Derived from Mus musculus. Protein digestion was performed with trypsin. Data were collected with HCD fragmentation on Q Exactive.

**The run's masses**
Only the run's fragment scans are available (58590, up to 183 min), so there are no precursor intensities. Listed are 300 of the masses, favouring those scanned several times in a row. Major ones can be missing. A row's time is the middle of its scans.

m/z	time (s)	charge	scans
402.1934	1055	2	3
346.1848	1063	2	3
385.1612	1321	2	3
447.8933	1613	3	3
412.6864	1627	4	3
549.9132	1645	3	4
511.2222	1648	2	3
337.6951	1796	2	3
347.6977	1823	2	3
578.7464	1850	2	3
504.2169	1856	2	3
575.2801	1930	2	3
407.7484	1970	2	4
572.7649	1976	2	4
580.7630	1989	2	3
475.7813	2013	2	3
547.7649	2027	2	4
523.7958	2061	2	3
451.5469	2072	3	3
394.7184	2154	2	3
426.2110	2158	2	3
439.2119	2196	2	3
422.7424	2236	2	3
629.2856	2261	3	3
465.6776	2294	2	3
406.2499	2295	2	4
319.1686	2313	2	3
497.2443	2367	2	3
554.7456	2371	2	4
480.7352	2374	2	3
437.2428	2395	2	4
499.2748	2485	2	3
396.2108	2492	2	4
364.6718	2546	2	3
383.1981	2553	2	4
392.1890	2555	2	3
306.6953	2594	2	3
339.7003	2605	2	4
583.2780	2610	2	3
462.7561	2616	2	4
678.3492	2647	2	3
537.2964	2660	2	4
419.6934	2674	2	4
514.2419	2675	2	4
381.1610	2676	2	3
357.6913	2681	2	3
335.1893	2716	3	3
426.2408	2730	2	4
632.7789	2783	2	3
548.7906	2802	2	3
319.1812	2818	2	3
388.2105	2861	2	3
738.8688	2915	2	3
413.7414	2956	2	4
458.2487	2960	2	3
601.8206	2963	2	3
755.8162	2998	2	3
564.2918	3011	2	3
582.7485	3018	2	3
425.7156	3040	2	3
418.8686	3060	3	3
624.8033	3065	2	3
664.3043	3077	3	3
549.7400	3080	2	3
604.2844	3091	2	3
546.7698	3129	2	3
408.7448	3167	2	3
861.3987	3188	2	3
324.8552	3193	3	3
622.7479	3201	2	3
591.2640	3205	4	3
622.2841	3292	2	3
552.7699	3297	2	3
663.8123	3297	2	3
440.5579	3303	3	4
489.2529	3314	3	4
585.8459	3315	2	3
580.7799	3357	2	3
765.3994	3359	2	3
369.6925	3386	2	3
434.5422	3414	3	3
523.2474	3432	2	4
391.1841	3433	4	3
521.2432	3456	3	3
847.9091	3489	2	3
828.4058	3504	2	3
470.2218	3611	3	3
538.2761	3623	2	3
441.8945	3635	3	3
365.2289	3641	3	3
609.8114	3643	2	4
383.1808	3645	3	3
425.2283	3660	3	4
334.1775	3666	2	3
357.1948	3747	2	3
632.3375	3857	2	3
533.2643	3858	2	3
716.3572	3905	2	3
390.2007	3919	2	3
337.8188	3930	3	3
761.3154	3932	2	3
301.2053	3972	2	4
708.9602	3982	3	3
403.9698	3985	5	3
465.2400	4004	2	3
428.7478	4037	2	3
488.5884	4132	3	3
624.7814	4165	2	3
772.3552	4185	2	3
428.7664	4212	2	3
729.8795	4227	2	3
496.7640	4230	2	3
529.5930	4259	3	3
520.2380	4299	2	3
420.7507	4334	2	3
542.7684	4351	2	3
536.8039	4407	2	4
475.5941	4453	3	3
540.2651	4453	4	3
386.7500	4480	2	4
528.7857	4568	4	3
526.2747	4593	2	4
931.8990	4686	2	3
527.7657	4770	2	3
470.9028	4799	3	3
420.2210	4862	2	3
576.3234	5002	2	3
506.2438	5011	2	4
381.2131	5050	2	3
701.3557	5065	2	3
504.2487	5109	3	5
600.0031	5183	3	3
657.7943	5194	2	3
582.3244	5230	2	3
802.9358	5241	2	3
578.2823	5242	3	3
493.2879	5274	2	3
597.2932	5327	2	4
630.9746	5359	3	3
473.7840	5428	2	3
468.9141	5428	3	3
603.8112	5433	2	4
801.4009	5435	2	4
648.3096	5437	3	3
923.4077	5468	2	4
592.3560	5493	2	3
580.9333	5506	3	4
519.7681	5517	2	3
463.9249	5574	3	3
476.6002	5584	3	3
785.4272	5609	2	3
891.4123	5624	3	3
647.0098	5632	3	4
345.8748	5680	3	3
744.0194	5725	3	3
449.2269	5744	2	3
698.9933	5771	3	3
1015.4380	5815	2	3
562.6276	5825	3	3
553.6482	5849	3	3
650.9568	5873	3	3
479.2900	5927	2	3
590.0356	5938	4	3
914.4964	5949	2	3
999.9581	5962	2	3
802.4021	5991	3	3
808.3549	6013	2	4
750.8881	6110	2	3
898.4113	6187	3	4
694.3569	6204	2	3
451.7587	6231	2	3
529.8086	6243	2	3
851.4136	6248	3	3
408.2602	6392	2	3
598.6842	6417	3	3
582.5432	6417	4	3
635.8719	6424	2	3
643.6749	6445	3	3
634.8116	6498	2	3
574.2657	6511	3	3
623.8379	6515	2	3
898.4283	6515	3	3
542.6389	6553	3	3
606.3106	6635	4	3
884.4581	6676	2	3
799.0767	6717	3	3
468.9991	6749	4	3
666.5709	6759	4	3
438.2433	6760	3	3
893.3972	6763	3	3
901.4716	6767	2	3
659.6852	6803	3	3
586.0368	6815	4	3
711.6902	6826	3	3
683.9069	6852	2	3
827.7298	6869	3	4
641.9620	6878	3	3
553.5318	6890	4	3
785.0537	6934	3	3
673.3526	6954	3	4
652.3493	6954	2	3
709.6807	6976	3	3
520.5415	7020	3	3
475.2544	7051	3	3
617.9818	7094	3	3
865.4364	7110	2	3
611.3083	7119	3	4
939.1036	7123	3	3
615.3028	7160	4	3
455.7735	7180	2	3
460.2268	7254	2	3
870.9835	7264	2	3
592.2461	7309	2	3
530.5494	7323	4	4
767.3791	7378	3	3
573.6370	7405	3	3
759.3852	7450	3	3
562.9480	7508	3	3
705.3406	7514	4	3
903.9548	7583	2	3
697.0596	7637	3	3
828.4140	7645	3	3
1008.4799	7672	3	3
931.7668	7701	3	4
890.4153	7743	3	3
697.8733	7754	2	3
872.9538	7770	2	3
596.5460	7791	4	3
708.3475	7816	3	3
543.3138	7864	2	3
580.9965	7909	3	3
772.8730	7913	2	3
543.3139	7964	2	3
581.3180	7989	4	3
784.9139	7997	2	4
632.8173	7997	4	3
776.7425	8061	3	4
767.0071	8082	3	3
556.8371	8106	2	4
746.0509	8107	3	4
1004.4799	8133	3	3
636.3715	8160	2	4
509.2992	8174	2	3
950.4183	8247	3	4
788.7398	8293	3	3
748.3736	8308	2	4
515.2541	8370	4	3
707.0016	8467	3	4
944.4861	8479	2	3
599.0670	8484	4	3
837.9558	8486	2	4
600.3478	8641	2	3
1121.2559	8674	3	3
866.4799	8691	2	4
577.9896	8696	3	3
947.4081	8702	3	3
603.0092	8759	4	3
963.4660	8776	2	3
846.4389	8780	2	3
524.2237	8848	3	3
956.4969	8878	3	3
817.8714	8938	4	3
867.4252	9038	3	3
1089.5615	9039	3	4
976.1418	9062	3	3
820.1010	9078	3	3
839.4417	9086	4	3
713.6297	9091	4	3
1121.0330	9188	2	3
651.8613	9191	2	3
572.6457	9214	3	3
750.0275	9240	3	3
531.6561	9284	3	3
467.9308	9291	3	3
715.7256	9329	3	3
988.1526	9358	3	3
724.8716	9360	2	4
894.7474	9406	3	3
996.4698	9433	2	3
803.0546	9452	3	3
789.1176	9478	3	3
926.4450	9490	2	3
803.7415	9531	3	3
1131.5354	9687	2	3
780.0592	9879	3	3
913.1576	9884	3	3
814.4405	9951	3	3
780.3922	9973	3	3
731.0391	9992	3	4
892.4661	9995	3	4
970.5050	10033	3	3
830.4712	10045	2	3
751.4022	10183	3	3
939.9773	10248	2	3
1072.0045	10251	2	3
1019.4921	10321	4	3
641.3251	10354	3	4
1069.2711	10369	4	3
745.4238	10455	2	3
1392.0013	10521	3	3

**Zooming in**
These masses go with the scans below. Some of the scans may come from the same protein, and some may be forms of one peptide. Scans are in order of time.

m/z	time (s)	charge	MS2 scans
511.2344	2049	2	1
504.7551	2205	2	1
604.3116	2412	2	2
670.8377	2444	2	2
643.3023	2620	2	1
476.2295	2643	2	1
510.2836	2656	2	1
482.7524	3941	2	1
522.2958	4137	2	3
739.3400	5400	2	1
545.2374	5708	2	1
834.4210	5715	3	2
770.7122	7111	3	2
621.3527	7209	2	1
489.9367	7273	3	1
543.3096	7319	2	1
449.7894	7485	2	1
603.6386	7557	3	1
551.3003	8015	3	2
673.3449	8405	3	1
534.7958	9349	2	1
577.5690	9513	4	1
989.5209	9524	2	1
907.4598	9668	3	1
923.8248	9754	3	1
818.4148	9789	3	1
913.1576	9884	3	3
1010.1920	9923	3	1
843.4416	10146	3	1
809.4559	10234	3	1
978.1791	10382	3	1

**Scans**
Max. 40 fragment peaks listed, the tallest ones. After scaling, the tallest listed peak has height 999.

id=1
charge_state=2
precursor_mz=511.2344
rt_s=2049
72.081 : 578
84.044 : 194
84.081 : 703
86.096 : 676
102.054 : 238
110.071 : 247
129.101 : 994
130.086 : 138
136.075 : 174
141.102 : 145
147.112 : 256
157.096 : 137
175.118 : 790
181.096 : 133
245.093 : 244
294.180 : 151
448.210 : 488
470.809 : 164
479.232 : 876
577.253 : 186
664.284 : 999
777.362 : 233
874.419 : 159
Best match: M(ox)PLSEASDR (prob. 0.99)
Fragment annotation: 175.118 y1; 448.210 y4; 577.253 y5; 664.284 y6; 777.362 y7; 874.419 y8; 245.093 b2; 181.096 b2-64; 294.180 b3-64; 479.232 precursor-64^2; 84.044 imm E-18; 86.096 imm L/I; 102.054 imm E

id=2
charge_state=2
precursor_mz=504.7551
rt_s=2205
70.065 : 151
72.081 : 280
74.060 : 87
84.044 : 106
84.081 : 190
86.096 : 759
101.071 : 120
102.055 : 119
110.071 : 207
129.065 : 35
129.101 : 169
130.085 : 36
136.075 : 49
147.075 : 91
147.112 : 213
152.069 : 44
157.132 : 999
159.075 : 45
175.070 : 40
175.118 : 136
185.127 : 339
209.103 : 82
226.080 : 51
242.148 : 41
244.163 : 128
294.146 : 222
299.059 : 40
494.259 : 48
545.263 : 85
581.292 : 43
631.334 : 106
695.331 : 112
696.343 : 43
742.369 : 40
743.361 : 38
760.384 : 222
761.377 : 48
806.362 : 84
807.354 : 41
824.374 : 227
Best match: ALENSSIM(ox)K (prob. 0.99)
Fragment annotation: 147.112 y1; 294.146 y2; 494.259 y4; 581.292 y5; 695.331 y6; 824.374 y7; 185.127 b2; 129.101 y1-18; 130.085 y1-17; 631.334 y6-64; 806.362 y7-18; 807.354 y7-17; 157.132 a2; 147.075 internal SS-28; 175.070 internal SS; 84.044 imm E-18; 84.081 imm K-17; 86.096 imm L/I; 102.055 imm E

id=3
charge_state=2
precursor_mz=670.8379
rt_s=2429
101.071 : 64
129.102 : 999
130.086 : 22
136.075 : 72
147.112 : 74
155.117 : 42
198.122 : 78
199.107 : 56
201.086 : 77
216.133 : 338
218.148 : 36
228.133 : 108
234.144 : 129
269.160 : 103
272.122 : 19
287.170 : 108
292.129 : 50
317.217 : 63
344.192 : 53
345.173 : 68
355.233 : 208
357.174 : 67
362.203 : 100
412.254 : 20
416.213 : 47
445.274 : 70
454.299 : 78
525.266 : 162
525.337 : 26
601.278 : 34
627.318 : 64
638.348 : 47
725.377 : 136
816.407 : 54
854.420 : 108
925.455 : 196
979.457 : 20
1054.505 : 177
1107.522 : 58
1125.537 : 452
Best match: SKAEAESLYQSK (prob. 0.99)
Fragment annotation: 147.112 y1; 234.144 y2; 362.203 y3; 525.266 y4; 638.348 y5; 725.377 y6; 854.420 y7; 925.455 y8; 1054.505 y9; 1125.537 y10; 627.318 y11^2; 216.133 b2; 287.170 b3; 416.213 b4; 816.407 b8; 979.457 b9; 1107.522 b10; 129.102 y1-18; 130.086 y1-17; 344.192 y3-18; 345.173 y3-17; 198.122 b2-18; 199.107 b2-17; 269.160 b3-18; 201.086 internal AE; 272.122 internal AEA; 292.129 internal YQ; 101.071 imm Q; 136.075 imm Y

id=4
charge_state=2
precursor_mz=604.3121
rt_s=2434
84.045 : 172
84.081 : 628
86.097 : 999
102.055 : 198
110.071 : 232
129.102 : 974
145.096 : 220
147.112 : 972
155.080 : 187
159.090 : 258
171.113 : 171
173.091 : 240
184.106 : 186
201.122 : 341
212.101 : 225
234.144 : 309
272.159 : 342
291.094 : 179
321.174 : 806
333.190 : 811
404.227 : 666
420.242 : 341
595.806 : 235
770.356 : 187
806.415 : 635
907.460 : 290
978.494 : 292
Best match: QTATGDTIVSSK (prob. 0.99)
Fragment annotation: 147.112 y1; 234.144 y2; 321.174 y3; 420.242 y4; 806.415 y8; 907.460 y9; 978.494 y10; 129.102 y1-18; 212.101 b2-18; 770.356 b8-18; 595.806 precursor-17^2; 145.096 internal TA-28; 155.080 internal TA-18; 173.091 internal TA; 84.045 imm Q-17; 84.081 imm K-17; 86.097 imm L/I

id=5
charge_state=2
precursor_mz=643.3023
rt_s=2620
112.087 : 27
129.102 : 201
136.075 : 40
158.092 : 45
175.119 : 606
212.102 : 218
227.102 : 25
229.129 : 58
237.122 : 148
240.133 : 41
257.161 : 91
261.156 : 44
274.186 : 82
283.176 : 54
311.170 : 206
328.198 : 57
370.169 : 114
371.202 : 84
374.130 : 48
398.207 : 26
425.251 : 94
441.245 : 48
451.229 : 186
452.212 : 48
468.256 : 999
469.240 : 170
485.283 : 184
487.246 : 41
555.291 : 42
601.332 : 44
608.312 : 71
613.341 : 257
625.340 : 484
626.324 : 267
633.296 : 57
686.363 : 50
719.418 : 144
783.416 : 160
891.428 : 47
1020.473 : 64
Best match: not identified

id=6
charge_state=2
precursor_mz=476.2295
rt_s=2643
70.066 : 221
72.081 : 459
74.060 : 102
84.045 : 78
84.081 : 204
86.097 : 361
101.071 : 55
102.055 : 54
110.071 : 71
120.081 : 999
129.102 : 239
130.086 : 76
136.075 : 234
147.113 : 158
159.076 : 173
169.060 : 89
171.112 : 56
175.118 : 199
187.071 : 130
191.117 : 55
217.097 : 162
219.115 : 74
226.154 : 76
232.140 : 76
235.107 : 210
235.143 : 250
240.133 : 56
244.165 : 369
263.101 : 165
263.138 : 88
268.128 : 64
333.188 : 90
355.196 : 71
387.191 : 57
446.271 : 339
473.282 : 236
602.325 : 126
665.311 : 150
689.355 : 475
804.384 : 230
Best match: FDSEGQLR (prob. 0.99)
Fragment annotation: 175.118 y1; 473.282 y4; 602.325 y5; 689.355 y6; 804.384 y7; 263.101 b2; 235.107 a2; 159.076 internal EG-28; 169.060 internal EG-18; 187.071 internal EG; 84.045 imm E-18; 86.097 imm L/I; 101.071 imm Q; 102.055 imm E; 120.081 imm F

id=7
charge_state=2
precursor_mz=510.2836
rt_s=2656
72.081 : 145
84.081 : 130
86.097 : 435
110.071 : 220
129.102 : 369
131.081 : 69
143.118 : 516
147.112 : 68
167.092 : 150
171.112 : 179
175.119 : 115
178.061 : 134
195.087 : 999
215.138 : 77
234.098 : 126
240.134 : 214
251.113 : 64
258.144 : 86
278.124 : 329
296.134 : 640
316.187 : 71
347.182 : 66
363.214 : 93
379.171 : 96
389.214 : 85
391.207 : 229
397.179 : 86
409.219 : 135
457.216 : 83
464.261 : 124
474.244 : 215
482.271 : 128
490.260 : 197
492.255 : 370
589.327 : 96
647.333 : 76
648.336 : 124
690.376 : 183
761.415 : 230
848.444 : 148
Best match: not identified
Some peaks fit a peptide that may have been co-isolated: GLSATVTGGQK, charge 2, m/z 509.78; its peaks: 147.112 y1; 171.112 b2; 258.144 b3; 389.214 y4; 490.260 y5; 589.327 y6; 690.376 y7; 761.415 y8; 848.444 y9

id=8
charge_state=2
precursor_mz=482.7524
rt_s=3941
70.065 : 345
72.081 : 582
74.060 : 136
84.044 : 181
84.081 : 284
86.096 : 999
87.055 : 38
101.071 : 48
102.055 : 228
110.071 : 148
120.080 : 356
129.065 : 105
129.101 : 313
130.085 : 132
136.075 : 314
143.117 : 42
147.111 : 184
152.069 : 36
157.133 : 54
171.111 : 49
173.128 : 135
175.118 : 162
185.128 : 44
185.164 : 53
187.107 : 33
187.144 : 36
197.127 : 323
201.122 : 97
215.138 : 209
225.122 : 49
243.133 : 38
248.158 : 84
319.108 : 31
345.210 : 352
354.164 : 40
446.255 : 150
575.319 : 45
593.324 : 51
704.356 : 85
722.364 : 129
Best match: EIEFTPTK (prob. 0.99)
Fragment annotation: 147.111 y1; 248.158 y2; 345.210 y3; 446.255 y4; 593.324 y5; 722.364 y6; 243.133 b2; 129.101 y1-18; 130.085 y1-17; 575.319 y5-18; 704.356 y6-18; 225.122 b2-18; 354.164 b3-18; 102.055 a1; 215.138 a2; 70.065 imm P; 74.060 imm T; 84.044 imm E-18; 84.081 imm K-17; 86.096 imm L/I; 120.080 imm F

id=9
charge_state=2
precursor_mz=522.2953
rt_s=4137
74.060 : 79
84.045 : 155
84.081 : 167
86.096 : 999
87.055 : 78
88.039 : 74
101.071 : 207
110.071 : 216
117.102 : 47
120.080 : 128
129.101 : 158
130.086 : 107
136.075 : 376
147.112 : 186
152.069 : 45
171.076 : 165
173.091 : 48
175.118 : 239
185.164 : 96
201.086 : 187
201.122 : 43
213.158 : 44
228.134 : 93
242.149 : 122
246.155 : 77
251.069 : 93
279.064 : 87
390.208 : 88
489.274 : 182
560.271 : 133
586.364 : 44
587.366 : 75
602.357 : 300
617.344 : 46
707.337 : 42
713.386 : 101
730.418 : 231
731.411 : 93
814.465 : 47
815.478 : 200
Best match: EAIQLVNTR (prob. 0.99)
Fragment annotation: 175.118 y1; 390.208 y3; 489.274 y4; 602.357 y5; 730.418 y6; 201.086 b2; 713.386 y6-17; 173.091 a2; 185.164 internal LV-28; 213.158 internal LV; 242.149 internal IQ; 74.060 imm T; 84.045 imm E-18; 86.096 imm L/I; 87.055 imm N; 101.071 imm Q

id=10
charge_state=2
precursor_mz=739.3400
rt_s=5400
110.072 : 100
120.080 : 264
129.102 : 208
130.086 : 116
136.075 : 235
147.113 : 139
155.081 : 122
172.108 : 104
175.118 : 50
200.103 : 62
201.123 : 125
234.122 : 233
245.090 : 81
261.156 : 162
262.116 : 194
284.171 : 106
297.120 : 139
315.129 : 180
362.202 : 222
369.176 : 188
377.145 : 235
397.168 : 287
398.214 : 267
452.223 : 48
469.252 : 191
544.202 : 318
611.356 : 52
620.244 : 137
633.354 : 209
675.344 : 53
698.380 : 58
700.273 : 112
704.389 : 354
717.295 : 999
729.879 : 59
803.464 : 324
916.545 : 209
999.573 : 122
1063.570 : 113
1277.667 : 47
Best match: NFDLTAVPC(triox)ANHK (prob. 0.90)
Fragment annotation: 147.113 y1; 284.171 y2; 398.214 y3; 469.252 y4; 620.244 y5; 717.295 y6; 262.116 b2; 377.145 b3; 129.102 y1-18; 130.086 y1-17; 452.223 y4-17; 700.273 y6-17; 245.090 b2-17; 234.122 a2; 110.072 imm H; 120.080 imm F

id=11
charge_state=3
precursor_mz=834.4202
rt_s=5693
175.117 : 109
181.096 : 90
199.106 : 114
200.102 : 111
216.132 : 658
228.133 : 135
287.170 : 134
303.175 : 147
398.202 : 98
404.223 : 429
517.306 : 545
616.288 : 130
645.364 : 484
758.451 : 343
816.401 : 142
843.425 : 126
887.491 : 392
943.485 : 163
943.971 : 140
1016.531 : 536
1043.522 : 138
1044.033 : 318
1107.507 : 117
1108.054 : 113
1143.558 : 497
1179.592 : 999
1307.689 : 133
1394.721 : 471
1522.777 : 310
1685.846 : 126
Against scan 3, the neutral mass is about 1160.58 Da heavier. The peaks in common include scan 3's b2, b3 and b8. Moved by the same mass: that scan's y1 to 1307.689 (y11 here), y2 to 1394.721 (y12 here), y3 to 1522.777 (y13 here), y4 to 1685.846 (y14 here).
Best match: SKAEAESLYQSKYEELQITAGR (prob. 0.99)
Fragment annotation: 175.117 y1; 303.175 y3; 404.223 y4; 517.306 y5; 645.364 y6; 758.451 y7; 887.491 y8; 1016.531 y9; 1179.592 y10; 1307.689 y11; 1394.721 y12; 1522.777 y13; 1685.846 y14; 843.425 y14^2; 943.485 y16^2; 1043.522 y18^2; 1108.054 y19^2; 1143.558 y20^2; 216.132 b2; 287.170 b3; 616.288 b6; 816.401 b8; 199.106 b2-17; 398.202 b4-18; 1044.033 y18^2 13C

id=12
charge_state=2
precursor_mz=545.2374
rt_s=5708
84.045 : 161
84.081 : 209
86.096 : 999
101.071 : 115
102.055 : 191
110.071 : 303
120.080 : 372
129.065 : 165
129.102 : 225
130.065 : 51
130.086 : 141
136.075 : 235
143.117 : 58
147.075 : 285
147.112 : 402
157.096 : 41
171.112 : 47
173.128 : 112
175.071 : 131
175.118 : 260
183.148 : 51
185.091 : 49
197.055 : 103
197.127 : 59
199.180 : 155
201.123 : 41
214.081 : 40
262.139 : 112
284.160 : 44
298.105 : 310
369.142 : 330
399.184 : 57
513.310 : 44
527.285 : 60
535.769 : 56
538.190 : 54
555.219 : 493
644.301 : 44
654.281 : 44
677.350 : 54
Best match: SSGGFVWAC(triox)K (prob. 0.90)
Fragment annotation: 147.112 y1; 298.105 y2; 369.142 y3; 555.219 y4; 654.281 y5; 175.071 b2; 129.102 y1-18; 130.086 y1-17; 538.190 y4-17; 214.081 b3-18; 147.075 a2; 84.081 imm K-17; 120.080 imm F

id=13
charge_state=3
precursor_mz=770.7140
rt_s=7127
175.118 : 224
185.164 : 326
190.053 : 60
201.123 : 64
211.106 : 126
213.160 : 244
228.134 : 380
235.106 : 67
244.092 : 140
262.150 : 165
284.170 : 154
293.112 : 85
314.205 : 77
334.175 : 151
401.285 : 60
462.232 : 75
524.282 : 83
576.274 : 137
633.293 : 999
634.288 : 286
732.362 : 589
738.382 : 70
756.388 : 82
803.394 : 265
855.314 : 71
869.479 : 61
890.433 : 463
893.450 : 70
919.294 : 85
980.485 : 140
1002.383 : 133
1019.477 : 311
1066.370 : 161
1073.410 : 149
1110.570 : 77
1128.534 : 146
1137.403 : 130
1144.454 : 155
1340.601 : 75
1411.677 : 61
Best match: VQLGGSDQLGNIM(ox)SGYEFIHK picked at isotope +1 (prob. 0.90)
Fragment annotation: 284.170 y2; 893.450 y7; 980.485 y8; 1411.677 y12; 228.134 b2; 211.106 b2-17; 524.282 b6-18

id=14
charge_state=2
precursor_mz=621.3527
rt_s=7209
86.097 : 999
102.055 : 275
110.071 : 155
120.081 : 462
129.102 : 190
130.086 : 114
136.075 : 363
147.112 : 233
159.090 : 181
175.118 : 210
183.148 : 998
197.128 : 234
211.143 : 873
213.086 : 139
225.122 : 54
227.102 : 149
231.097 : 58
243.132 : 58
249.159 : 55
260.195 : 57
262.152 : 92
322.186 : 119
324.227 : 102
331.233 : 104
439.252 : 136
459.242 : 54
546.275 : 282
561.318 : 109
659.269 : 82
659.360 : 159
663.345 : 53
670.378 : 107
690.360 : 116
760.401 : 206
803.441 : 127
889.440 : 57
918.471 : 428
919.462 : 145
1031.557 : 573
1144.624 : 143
Best match: PLIDIETEALK (prob. 0.99)
Fragment annotation: 147.112 y1; 260.195 y2; 331.233 y3; 561.318 y5; 690.360 y6; 803.441 y7; 918.471 y8; 1031.557 y9; 1144.624 y10; 211.143 b2; 324.227 b3; 439.252 b4; 129.102 y1-18; 130.086 y1-17; 183.148 a2; 213.086 internal ET-18; 225.122 internal IE-18; 231.097 internal ET; 243.132 internal IE; 86.097 imm L/I; 102.055 imm E

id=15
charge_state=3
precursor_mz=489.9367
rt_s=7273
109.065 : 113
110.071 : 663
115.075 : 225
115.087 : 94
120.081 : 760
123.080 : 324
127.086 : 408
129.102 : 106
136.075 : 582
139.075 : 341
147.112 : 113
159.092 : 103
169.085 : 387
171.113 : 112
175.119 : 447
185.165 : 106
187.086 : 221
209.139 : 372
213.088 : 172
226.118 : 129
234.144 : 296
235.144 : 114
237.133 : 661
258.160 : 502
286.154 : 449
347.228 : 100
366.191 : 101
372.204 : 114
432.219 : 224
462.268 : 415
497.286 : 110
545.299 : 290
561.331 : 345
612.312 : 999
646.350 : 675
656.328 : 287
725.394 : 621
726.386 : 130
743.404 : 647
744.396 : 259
Best match: HVFIDLPTLQER (prob. 0.99)
Fragment annotation: 175.119 y1; 432.219 y3; 545.299 y4; 646.350 y5; 743.404 y6; 372.204 y6^2; 237.133 b2; 497.286 b4; 612.312 b5; 725.394 b6; 286.154 y2-18; 366.191 b3-18; 209.139 a2; 110.071 imm H; 120.081 imm F

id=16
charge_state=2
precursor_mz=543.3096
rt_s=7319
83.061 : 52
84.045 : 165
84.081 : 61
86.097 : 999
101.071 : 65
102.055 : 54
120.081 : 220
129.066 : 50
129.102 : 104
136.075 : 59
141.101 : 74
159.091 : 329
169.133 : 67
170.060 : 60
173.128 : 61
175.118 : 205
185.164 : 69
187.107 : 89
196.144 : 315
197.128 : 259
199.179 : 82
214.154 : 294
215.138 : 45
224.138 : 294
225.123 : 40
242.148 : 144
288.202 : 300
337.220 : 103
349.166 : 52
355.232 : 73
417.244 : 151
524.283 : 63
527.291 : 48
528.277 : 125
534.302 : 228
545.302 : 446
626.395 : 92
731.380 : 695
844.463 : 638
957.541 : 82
Best match: QLLWQELR (prob. 0.99)
Fragment annotation: 175.118 y1; 288.202 y2; 417.244 y3; 545.302 y4; 731.380 y5; 844.463 y6; 957.541 y7; 242.148 b2; 355.232 b3; 527.291 y4-18; 528.277 y4-17; 224.138 b2-18; 225.123 b2-17; 337.220 b3-18; 524.283 b4-17; 101.071 a1; 214.154 a2; 534.302 precursor-18^2; 84.045 imm E-18; 86.097 imm L/I; 102.055 imm E; 159.091 imm W

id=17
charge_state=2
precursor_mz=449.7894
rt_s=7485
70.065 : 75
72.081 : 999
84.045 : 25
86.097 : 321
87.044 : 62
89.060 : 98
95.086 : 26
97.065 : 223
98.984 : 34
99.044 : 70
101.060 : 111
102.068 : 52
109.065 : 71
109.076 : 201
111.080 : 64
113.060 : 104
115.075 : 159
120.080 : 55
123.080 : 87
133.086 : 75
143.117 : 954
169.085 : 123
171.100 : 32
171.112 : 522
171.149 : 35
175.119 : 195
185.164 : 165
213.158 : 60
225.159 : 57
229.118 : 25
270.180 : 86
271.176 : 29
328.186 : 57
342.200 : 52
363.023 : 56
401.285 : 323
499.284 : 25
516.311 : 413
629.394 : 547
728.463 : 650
Best match: AVVLDLLR (prob. 0.99)
Fragment annotation: 175.119 y1; 401.285 y3; 516.311 y4; 629.394 y5; 728.463 y6; 171.112 b2; 270.180 b3; 271.176 y2-17; 499.284 y4-17; 143.117 a2; 185.164 internal VL-28; 213.158 internal VL; 229.118 internal LD; 328.186 internal VLD; 342.200 internal LDL; 72.081 imm V; 86.097 imm L/I

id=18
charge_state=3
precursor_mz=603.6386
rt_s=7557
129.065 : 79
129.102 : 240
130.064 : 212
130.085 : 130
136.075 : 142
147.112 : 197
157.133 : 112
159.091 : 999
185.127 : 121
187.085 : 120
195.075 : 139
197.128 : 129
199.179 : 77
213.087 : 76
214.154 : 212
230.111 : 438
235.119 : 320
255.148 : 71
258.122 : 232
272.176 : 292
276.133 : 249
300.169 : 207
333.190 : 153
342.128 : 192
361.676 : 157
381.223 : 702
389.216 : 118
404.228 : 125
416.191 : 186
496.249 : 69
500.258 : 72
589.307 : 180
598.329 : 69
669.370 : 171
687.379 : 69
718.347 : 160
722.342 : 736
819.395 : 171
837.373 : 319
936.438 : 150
Best match: QIFQVAWVDPEDPHK (prob. 0.95)
Fragment annotation: 147.112 y1; 381.223 y3; 496.249 y4; 722.342 y6; 361.676 y6^2; 837.373 y7; 936.438 y8; 389.216 b3; 687.379 b6; 129.102 y1-18; 130.085 y1-17; 598.329 b5-18; 669.370 b6-18; 214.154 a2; 213.087 internal DP; 235.119 internal PH; 258.122 internal AW; 276.133 internal FQ; 342.128 internal DPE; 159.091 imm W

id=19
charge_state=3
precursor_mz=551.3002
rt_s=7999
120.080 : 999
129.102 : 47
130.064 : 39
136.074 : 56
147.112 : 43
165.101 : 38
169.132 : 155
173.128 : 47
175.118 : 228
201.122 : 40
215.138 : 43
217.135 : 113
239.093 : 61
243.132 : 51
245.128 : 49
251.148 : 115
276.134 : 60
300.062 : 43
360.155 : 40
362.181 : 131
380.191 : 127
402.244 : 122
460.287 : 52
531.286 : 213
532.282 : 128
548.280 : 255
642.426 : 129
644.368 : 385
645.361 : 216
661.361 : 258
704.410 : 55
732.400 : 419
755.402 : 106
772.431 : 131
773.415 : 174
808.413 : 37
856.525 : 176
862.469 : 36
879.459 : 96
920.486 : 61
Best match: HLEPALAFQLELNR picked at isotope +1 (prob. 0.90)
Fragment annotation: 175.118 y1; 402.244 y3; 531.286 y4; 644.368 y5; 772.431 y6; 251.148 b2; 380.191 b3; 548.280 b5; 661.361 b6; 732.400 b7; 879.459 b8; 755.402 y6-17; 362.181 b3-18; 704.410 a7; 215.138 internal LE-28; 243.132 internal LE; 276.134 internal FQ; 120.080 imm F

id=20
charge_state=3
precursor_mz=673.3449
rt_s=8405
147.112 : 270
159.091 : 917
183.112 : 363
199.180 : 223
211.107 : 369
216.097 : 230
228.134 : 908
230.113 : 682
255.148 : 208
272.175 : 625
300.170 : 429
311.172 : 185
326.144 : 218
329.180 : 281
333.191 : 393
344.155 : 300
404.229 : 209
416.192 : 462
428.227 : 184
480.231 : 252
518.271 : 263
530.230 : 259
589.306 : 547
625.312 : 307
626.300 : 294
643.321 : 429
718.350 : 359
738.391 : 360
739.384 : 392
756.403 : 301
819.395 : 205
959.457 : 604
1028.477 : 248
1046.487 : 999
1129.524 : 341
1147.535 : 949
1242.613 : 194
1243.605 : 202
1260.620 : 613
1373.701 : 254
Best match: LTDSKLVNTSGFNM(ox)SFLK (prob. 0.60)
Fragment annotation: 147.112 y1; 959.457 y8; 480.231 y8^2; 1046.487 y9; 1147.535 y10; 1028.477 y9-18; 1129.524 y10-18

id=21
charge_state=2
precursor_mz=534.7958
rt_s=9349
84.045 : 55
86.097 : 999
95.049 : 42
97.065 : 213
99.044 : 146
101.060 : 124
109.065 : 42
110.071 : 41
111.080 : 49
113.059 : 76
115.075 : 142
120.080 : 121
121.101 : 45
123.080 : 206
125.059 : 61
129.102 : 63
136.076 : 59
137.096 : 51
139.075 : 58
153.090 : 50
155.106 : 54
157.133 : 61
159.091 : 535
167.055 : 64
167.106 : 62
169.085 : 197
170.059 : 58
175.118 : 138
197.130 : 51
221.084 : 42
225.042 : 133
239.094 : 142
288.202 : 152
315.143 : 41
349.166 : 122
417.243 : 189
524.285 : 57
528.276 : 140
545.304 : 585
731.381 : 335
Compared with scan 16, this peptide measures about 17.03 Da lighter. Recurring here: that scan's y1, y2, y3, y4 and y5.
Best match: (pyro)-QLLWQELR (prob. 0.99)
Fragment annotation: 175.118 y1; 288.202 y2; 417.243 y3; 545.304 y4; 731.381 y5; 524.285 b4; 528.276 y4-17; 84.045 a1; 197.130 a2; 315.143 internal WQ; 86.097 imm L/I; 159.091 imm W

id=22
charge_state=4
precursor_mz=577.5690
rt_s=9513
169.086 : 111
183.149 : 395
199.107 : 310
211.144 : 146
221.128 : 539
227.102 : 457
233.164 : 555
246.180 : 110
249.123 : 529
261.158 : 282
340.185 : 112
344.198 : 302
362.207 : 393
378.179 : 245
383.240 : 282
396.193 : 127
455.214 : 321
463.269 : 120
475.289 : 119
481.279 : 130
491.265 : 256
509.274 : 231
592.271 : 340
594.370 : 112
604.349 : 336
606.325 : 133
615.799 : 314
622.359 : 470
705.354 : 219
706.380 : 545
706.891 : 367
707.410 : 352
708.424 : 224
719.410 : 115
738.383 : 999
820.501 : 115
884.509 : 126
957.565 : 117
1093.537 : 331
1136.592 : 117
Best match: LFTFLPLPEIDHIM(ox)QLHVK (prob. 0.99)
Fragment annotation: 246.180 y2; 383.240 y3; 884.509 y7; 1136.592 y9; 738.383 y12^2; 261.158 b2; 362.207 b3; 509.274 b4; 622.359 b5; 719.410 b6; 820.501 y7-64; 957.565 y8-64; 344.198 b3-18; 491.265 b4-18; 604.349 b5-18; 233.164 a2; 481.279 a4; 183.149 internal LP-28; 199.107 internal PE-28; 211.144 internal LP; 221.128 internal FT-28; 227.102 internal PE; 249.123 internal FT; 340.185 internal LPE; 378.179 internal FTF-18; 396.193 internal FTF; 455.214 internal PEID; 592.271 internal PEIDH; 705.354 internal PEIDHI

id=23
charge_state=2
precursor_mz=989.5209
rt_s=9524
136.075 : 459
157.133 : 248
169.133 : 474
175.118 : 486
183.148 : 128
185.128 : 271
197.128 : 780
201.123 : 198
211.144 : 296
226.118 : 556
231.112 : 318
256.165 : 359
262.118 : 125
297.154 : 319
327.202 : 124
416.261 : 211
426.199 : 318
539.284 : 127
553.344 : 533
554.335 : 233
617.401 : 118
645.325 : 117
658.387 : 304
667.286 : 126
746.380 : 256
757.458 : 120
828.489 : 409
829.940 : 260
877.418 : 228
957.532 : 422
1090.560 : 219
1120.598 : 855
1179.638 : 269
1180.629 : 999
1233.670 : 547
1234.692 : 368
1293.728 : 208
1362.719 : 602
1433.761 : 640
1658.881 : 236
Best match: FTAPQAELYEAVLEIQR (prob. 0.99)
Fragment annotation: 175.118 y1; 416.261 y3; 658.387 y5; 757.458 y6; 828.489 y7; 957.532 y8; 1120.598 y9; 1233.670 y10; 1362.719 y11; 1433.761 y12; 1658.881 y14; 829.940 y14^2; 231.112 b2-18; 226.118 internal PQ; 297.154 internal APQ; 426.199 internal PQAE; 539.284 internal PQAEL; 136.075 imm Y

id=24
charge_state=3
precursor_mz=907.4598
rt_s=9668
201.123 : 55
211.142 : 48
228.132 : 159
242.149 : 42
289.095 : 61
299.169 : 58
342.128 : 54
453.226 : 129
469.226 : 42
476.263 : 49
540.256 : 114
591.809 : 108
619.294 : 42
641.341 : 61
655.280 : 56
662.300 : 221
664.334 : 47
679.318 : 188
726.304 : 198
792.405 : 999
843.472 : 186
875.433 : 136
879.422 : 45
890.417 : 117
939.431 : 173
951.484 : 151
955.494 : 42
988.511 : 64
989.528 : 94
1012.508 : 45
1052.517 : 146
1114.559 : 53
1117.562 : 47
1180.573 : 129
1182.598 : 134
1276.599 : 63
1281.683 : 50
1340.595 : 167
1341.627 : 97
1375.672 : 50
Best match: VQAEKPDIMLGVVC(cam)GALNVADAM(ox)FR (prob. 0.99)
Fragment annotation: 469.226 y3; 540.256 y4; 655.280 y5; 939.431 y8; 1052.517 y9; 1180.573 y11; 1340.595 y12; 228.132 b2; 299.169 b3; 1012.508 b9; 1182.598 b11; 591.809 b11^2; 1281.683 b12; 641.341 b12^2; 875.433 y8-64; 988.511 y9-64; 1276.599 y12-64; 662.300 y12-17^2; 1375.672 y13-64; 1117.562 b22-18^2; 242.149 internal GAL; 289.095 internal C(cam)GA

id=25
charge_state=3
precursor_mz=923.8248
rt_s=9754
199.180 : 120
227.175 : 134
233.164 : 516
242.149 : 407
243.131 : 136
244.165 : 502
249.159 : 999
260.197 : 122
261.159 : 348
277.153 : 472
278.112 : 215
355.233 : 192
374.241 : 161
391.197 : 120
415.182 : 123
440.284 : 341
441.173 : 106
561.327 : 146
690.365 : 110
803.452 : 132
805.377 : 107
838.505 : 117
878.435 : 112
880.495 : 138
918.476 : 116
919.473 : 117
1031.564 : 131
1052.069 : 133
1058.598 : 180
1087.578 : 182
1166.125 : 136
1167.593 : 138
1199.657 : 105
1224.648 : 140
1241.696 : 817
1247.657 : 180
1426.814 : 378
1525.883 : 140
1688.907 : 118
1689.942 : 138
Compared with scan 14, the neutral mass is about 1527.76 Da heavier. The peaks in common include that scan's y2, y5, y6, y7, y8 and y9.
Best match: LYYNLDDIAYVGKPLIDIETEALK (prob. 0.99)
Fragment annotation: 260.197 y2; 561.327 y5; 690.365 y6; 803.452 y7; 918.476 y8; 1031.564 y9; 1241.696 y11; 1426.814 y13; 1525.883 y14; 880.495 y16^2; 1052.069 y19^2; 277.153 b2; 249.159 a2; 199.180 internal LI-28; 227.175 internal LI; 278.112 internal YN; 391.197 internal YNL; 415.182 internal DDIA; 441.173 internal YYN; 919.473 y8 13C

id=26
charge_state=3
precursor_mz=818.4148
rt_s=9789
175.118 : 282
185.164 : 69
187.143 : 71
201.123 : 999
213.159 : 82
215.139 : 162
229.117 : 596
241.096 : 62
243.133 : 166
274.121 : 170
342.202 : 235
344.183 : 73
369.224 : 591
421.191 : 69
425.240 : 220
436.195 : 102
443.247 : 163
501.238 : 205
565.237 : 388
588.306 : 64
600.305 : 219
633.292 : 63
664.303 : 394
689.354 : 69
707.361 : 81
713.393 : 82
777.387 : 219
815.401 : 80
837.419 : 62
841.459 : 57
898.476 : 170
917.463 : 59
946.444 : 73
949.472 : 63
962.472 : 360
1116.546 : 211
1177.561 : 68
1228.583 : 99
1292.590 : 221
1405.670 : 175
Best match: DILTYTELVLDSQGQLVEM(ox)NR (prob. 0.99)
Fragment annotation: 175.118 y1; 436.195 y3; 565.237 y4; 664.303 y5; 777.387 y6; 962.472 y8; 1177.561 y10; 1292.590 y11; 1405.670 y12; 229.117 b2; 342.202 b3; 443.247 b4; 707.361 b6; 949.472 b8; 501.238 y4-64; 274.121 y4-18^2; 600.305 y5-64; 713.393 y6-64; 898.476 y8-64; 1228.583 y11-64; 425.240 b4-18; 588.306 b5-18; 689.354 b6-18; 201.123 a2; 185.164 internal LV-28; 187.143 internal LT-28; 213.159 internal LV; 215.139 internal LT; 243.133 internal EL

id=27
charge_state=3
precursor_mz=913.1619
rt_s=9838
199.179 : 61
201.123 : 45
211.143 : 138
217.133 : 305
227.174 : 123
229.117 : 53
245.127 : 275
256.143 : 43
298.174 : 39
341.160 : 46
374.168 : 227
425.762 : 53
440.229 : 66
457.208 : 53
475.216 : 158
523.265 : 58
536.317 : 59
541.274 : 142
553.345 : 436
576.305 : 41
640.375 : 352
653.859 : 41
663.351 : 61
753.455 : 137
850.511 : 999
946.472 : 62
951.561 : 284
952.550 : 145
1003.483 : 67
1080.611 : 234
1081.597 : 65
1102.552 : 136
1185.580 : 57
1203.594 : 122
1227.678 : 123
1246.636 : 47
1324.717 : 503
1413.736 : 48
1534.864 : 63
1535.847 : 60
Best match: LLYGESPWGVTPIPFETPLSPPIAR (prob. 0.99)
Fragment annotation: 553.345 y5; 640.375 y6; 753.455 y7; 850.511 y8; 425.762 y8^2; 951.561 y9; 1080.611 y10; 1227.678 y11; 1324.717 y12; 1534.864 y14; 1081.597 y20^2; 227.174 b2; 576.305 b5; 946.472 b8; 1003.483 b9; 1102.552 b10; 1203.594 b11; 1413.736 b13; 536.317 y5-17; 653.859 y12-18^2; 1185.580 b11-18; 199.179 a2; 201.123 internal VT; 211.143 internal PI; 217.133 internal PF-28; 245.127 internal PF; 298.174 internal VTP; 341.160 internal PWG; 374.168 internal PFE; 440.229 internal PWGV; 475.216 internal PFET; 541.274 internal PWGVT

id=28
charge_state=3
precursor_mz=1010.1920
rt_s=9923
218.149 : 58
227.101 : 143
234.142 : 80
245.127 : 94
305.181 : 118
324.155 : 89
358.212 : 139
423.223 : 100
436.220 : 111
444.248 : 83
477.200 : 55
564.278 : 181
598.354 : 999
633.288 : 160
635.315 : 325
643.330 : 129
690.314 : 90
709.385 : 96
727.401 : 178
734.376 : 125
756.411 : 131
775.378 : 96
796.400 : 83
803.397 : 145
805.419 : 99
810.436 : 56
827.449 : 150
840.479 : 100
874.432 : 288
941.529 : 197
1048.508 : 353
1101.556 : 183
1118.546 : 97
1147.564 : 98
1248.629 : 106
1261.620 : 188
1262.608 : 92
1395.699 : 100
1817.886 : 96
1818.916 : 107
Best match: EAESLLLAGVEVPEPVFFC(cam)TIEPPSVAK (prob. 0.90)
Fragment annotation: 218.149 y2; 598.354 y6; 727.401 y7; 840.479 y8; 941.529 y9; 1101.556 y10; 1248.629 y11; 1395.699 y12; 796.400 y14^2; 1817.886 y16; 643.330 b6; 756.411 b7; 827.449 b8; 709.385 y7-18; 227.101 internal PE; 324.155 internal PEP; 423.223 internal VPEP

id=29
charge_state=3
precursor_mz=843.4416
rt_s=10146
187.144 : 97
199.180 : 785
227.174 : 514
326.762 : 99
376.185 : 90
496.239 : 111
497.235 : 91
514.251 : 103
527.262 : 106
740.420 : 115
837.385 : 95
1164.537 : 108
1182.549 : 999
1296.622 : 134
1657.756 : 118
Best match: LILSETTIFDVLPTFFYHENK picked at isotope +1 (prob. 0.60)
Fragment annotation: 527.262 y4; 837.385 y6; 1182.549 y9; 227.174 b2; 1164.537 y9-18; 740.420 b7-18; 199.180 a2; 376.185 internal IFD

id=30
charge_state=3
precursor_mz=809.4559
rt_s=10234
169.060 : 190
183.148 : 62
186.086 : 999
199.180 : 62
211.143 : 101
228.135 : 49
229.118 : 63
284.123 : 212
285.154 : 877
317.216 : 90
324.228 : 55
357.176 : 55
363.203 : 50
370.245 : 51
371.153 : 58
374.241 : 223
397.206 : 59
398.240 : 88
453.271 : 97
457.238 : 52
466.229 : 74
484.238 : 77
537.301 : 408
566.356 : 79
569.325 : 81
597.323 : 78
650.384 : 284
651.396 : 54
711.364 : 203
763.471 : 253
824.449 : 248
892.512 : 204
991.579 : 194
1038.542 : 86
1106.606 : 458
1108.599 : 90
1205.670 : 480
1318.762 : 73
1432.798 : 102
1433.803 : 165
Best match: GQVLPADSLLNIVDVELIYGGIK (prob. 0.99)
Fragment annotation: 317.216 y3; 374.241 y4; 537.301 y5; 650.384 y6; 763.471 y7; 892.512 y8; 991.579 y9; 1106.606 y10; 1205.670 y11; 1318.762 y12; 1432.798 y13; 186.086 b2; 285.154 b3; 398.240 b4; 1108.599 b11; 169.060 b2-17; 370.245 a4; 183.148 internal LP-28; 211.143 internal LP; 228.135 internal QV; 229.118 internal VE; 284.123 internal PAD; 371.153 internal PADS; 397.206 internal LPAD; 484.238 internal PADSL; 597.323 internal PADSLL; 1433.803 y13 13C

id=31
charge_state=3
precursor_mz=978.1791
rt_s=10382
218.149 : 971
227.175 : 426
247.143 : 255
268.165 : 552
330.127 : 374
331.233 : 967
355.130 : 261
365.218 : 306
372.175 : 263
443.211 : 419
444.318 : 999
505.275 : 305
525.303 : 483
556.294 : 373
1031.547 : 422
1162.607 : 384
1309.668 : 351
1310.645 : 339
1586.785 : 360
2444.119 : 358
Best match: IIEEAPATIAAPAVFEFMEQC(cam)AVLLAK (prob. 0.90)
Fragment annotation: 218.149 y2; 331.233 y3; 444.318 y4; 1031.547 y9; 1162.607 y10; 1309.668 y11; 227.175 b2; 556.294 b5; 247.143 internal VF; 268.165 internal PAV; 330.127 internal EEA; 372.175 internal IEE; 443.211 internal IEEA; 525.303 internal PATIAA

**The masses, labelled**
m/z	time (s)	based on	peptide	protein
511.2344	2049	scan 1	M(ox)PLSEASDR	Gfm2
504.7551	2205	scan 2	ALENSSIM(ox)K	Prodh
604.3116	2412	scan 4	QTATGDTIVSSK	Gfm2
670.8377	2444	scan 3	SKAEAESLYQSK	KRT1 of Homo sapiens (or a close relative), a contaminant
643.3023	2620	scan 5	unlabelled	-
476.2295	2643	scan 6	FDSEGQLR	Pck2
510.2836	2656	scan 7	unlabelled	-
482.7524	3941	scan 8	EIEFTPTK	Acacb
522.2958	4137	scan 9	EAIQLVNTR	Aldh18a1
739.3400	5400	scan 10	NFDLTAVPC(triox)ANHK	Acacb
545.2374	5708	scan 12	SSGGFVWAC(triox)K	Idh2
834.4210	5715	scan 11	SKAEAESLYQSKYEELQITAGR	KRT1 of Homo sapiens (or a close relative), a contaminant
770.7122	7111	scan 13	VQLGGSDQLGNIM(ox)SGYEFIHK picked at isotope +1	Yars2
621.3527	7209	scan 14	PLIDIETEALK	Dbt
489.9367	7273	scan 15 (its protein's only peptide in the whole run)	HVFIDLPTLQER	Spg7 (rests on one peptide)
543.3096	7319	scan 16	QLLWQELR	Prodh
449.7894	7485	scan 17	AVVLDLLR	Acacb
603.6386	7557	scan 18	QIFQVAWVDPEDPHK	Acacb
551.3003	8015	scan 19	HLEPALAFQLELNR picked at isotope +1	Acaca
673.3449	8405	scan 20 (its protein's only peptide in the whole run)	LTDSKLVNTSGFNM(ox)SFLK (uncertain)	Cacna1e, if the peptide is right (rests on one peptide)
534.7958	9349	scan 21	(pyro)-QLLWQELR	Prodh
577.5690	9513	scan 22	LFTFLPLPEIDHIM(ox)QLHVK	Yars2
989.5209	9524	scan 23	FTAPQAELYEAVLEIQR	Xpnpep3
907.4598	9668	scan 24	VQAEKPDIMLGVVC(cam)GALNVADAM(ox)FR	Acacb
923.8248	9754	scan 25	LYYNLDDIAYVGKPLIDIETEALK	Dbt
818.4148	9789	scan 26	DILTYTELVLDSQGQLVEM(ox)NR	Acacb
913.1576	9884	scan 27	LLYGESPWGVTPIPFETPLSPPIAR	Acacb
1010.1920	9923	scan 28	EAESLLLAGVEVPEPVFFC(cam)TIEPPSVAK	Gfm2
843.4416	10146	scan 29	LILSETTIFDVLPTFFYHENK picked at isotope +1 (uncertain)	Acacb, if the peptide is right
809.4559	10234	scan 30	GQVLPADSLLNIVDVELIYGGIK	Acacb
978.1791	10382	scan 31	IIEEAPATIAAPAVFEFMEQC(cam)AVLLAK	Acacb

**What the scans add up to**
- Scans 1, 4 and 28: 3 peptides of Ribosome-releasing factor 2, mitochondrial (Gfm2, Q8R2Q4). These scans cover residues 259-267, 440-451 and 473-500 of its 779 residues.
- Scans 2, 16 and 21: 2 peptides of Proline dehydrogenase 1, mitochondrial (Prodh, Q9WU79). These scans cover residues 564-572 and 579-586 of its 599 residues.
- Scans 3 and 11: 2 peptides of Keratin, type II cytoskeletal 1 (KRT1, P04264, Homo sapiens), a common contaminant. These scans cover residues 365-386 of its 644 residues.
- Scans 8, 10, 17, 18, 24, 26, 27, 30 and 31: 9 peptides of Acetyl-CoA carboxylase 2 (Acacb, E9Q4Z2). These scans cover residues 520-546, 611-635, 754-778, 791-813, 1118-1125, 1497-1509, 1731-1751, 1833-1847 and 2023-2030 of its 2448 residues. Scan 29 may belong here too.
- Scans 13 and 22: 2 peptides of Tyrosine--tRNA ligase, mitochondrial (Yars2, Q8BYL4). These scans cover residues 235-255 and 315-333 of its 472 residues.
- Scans 14 and 25: 2 peptides of Lipoamide acyltransferase component of branched-chain alpha-keto acid dehydrogenase complex, mitochondrial (Dbt, P53395). These scans cover residues 121-144 of its 482 residues.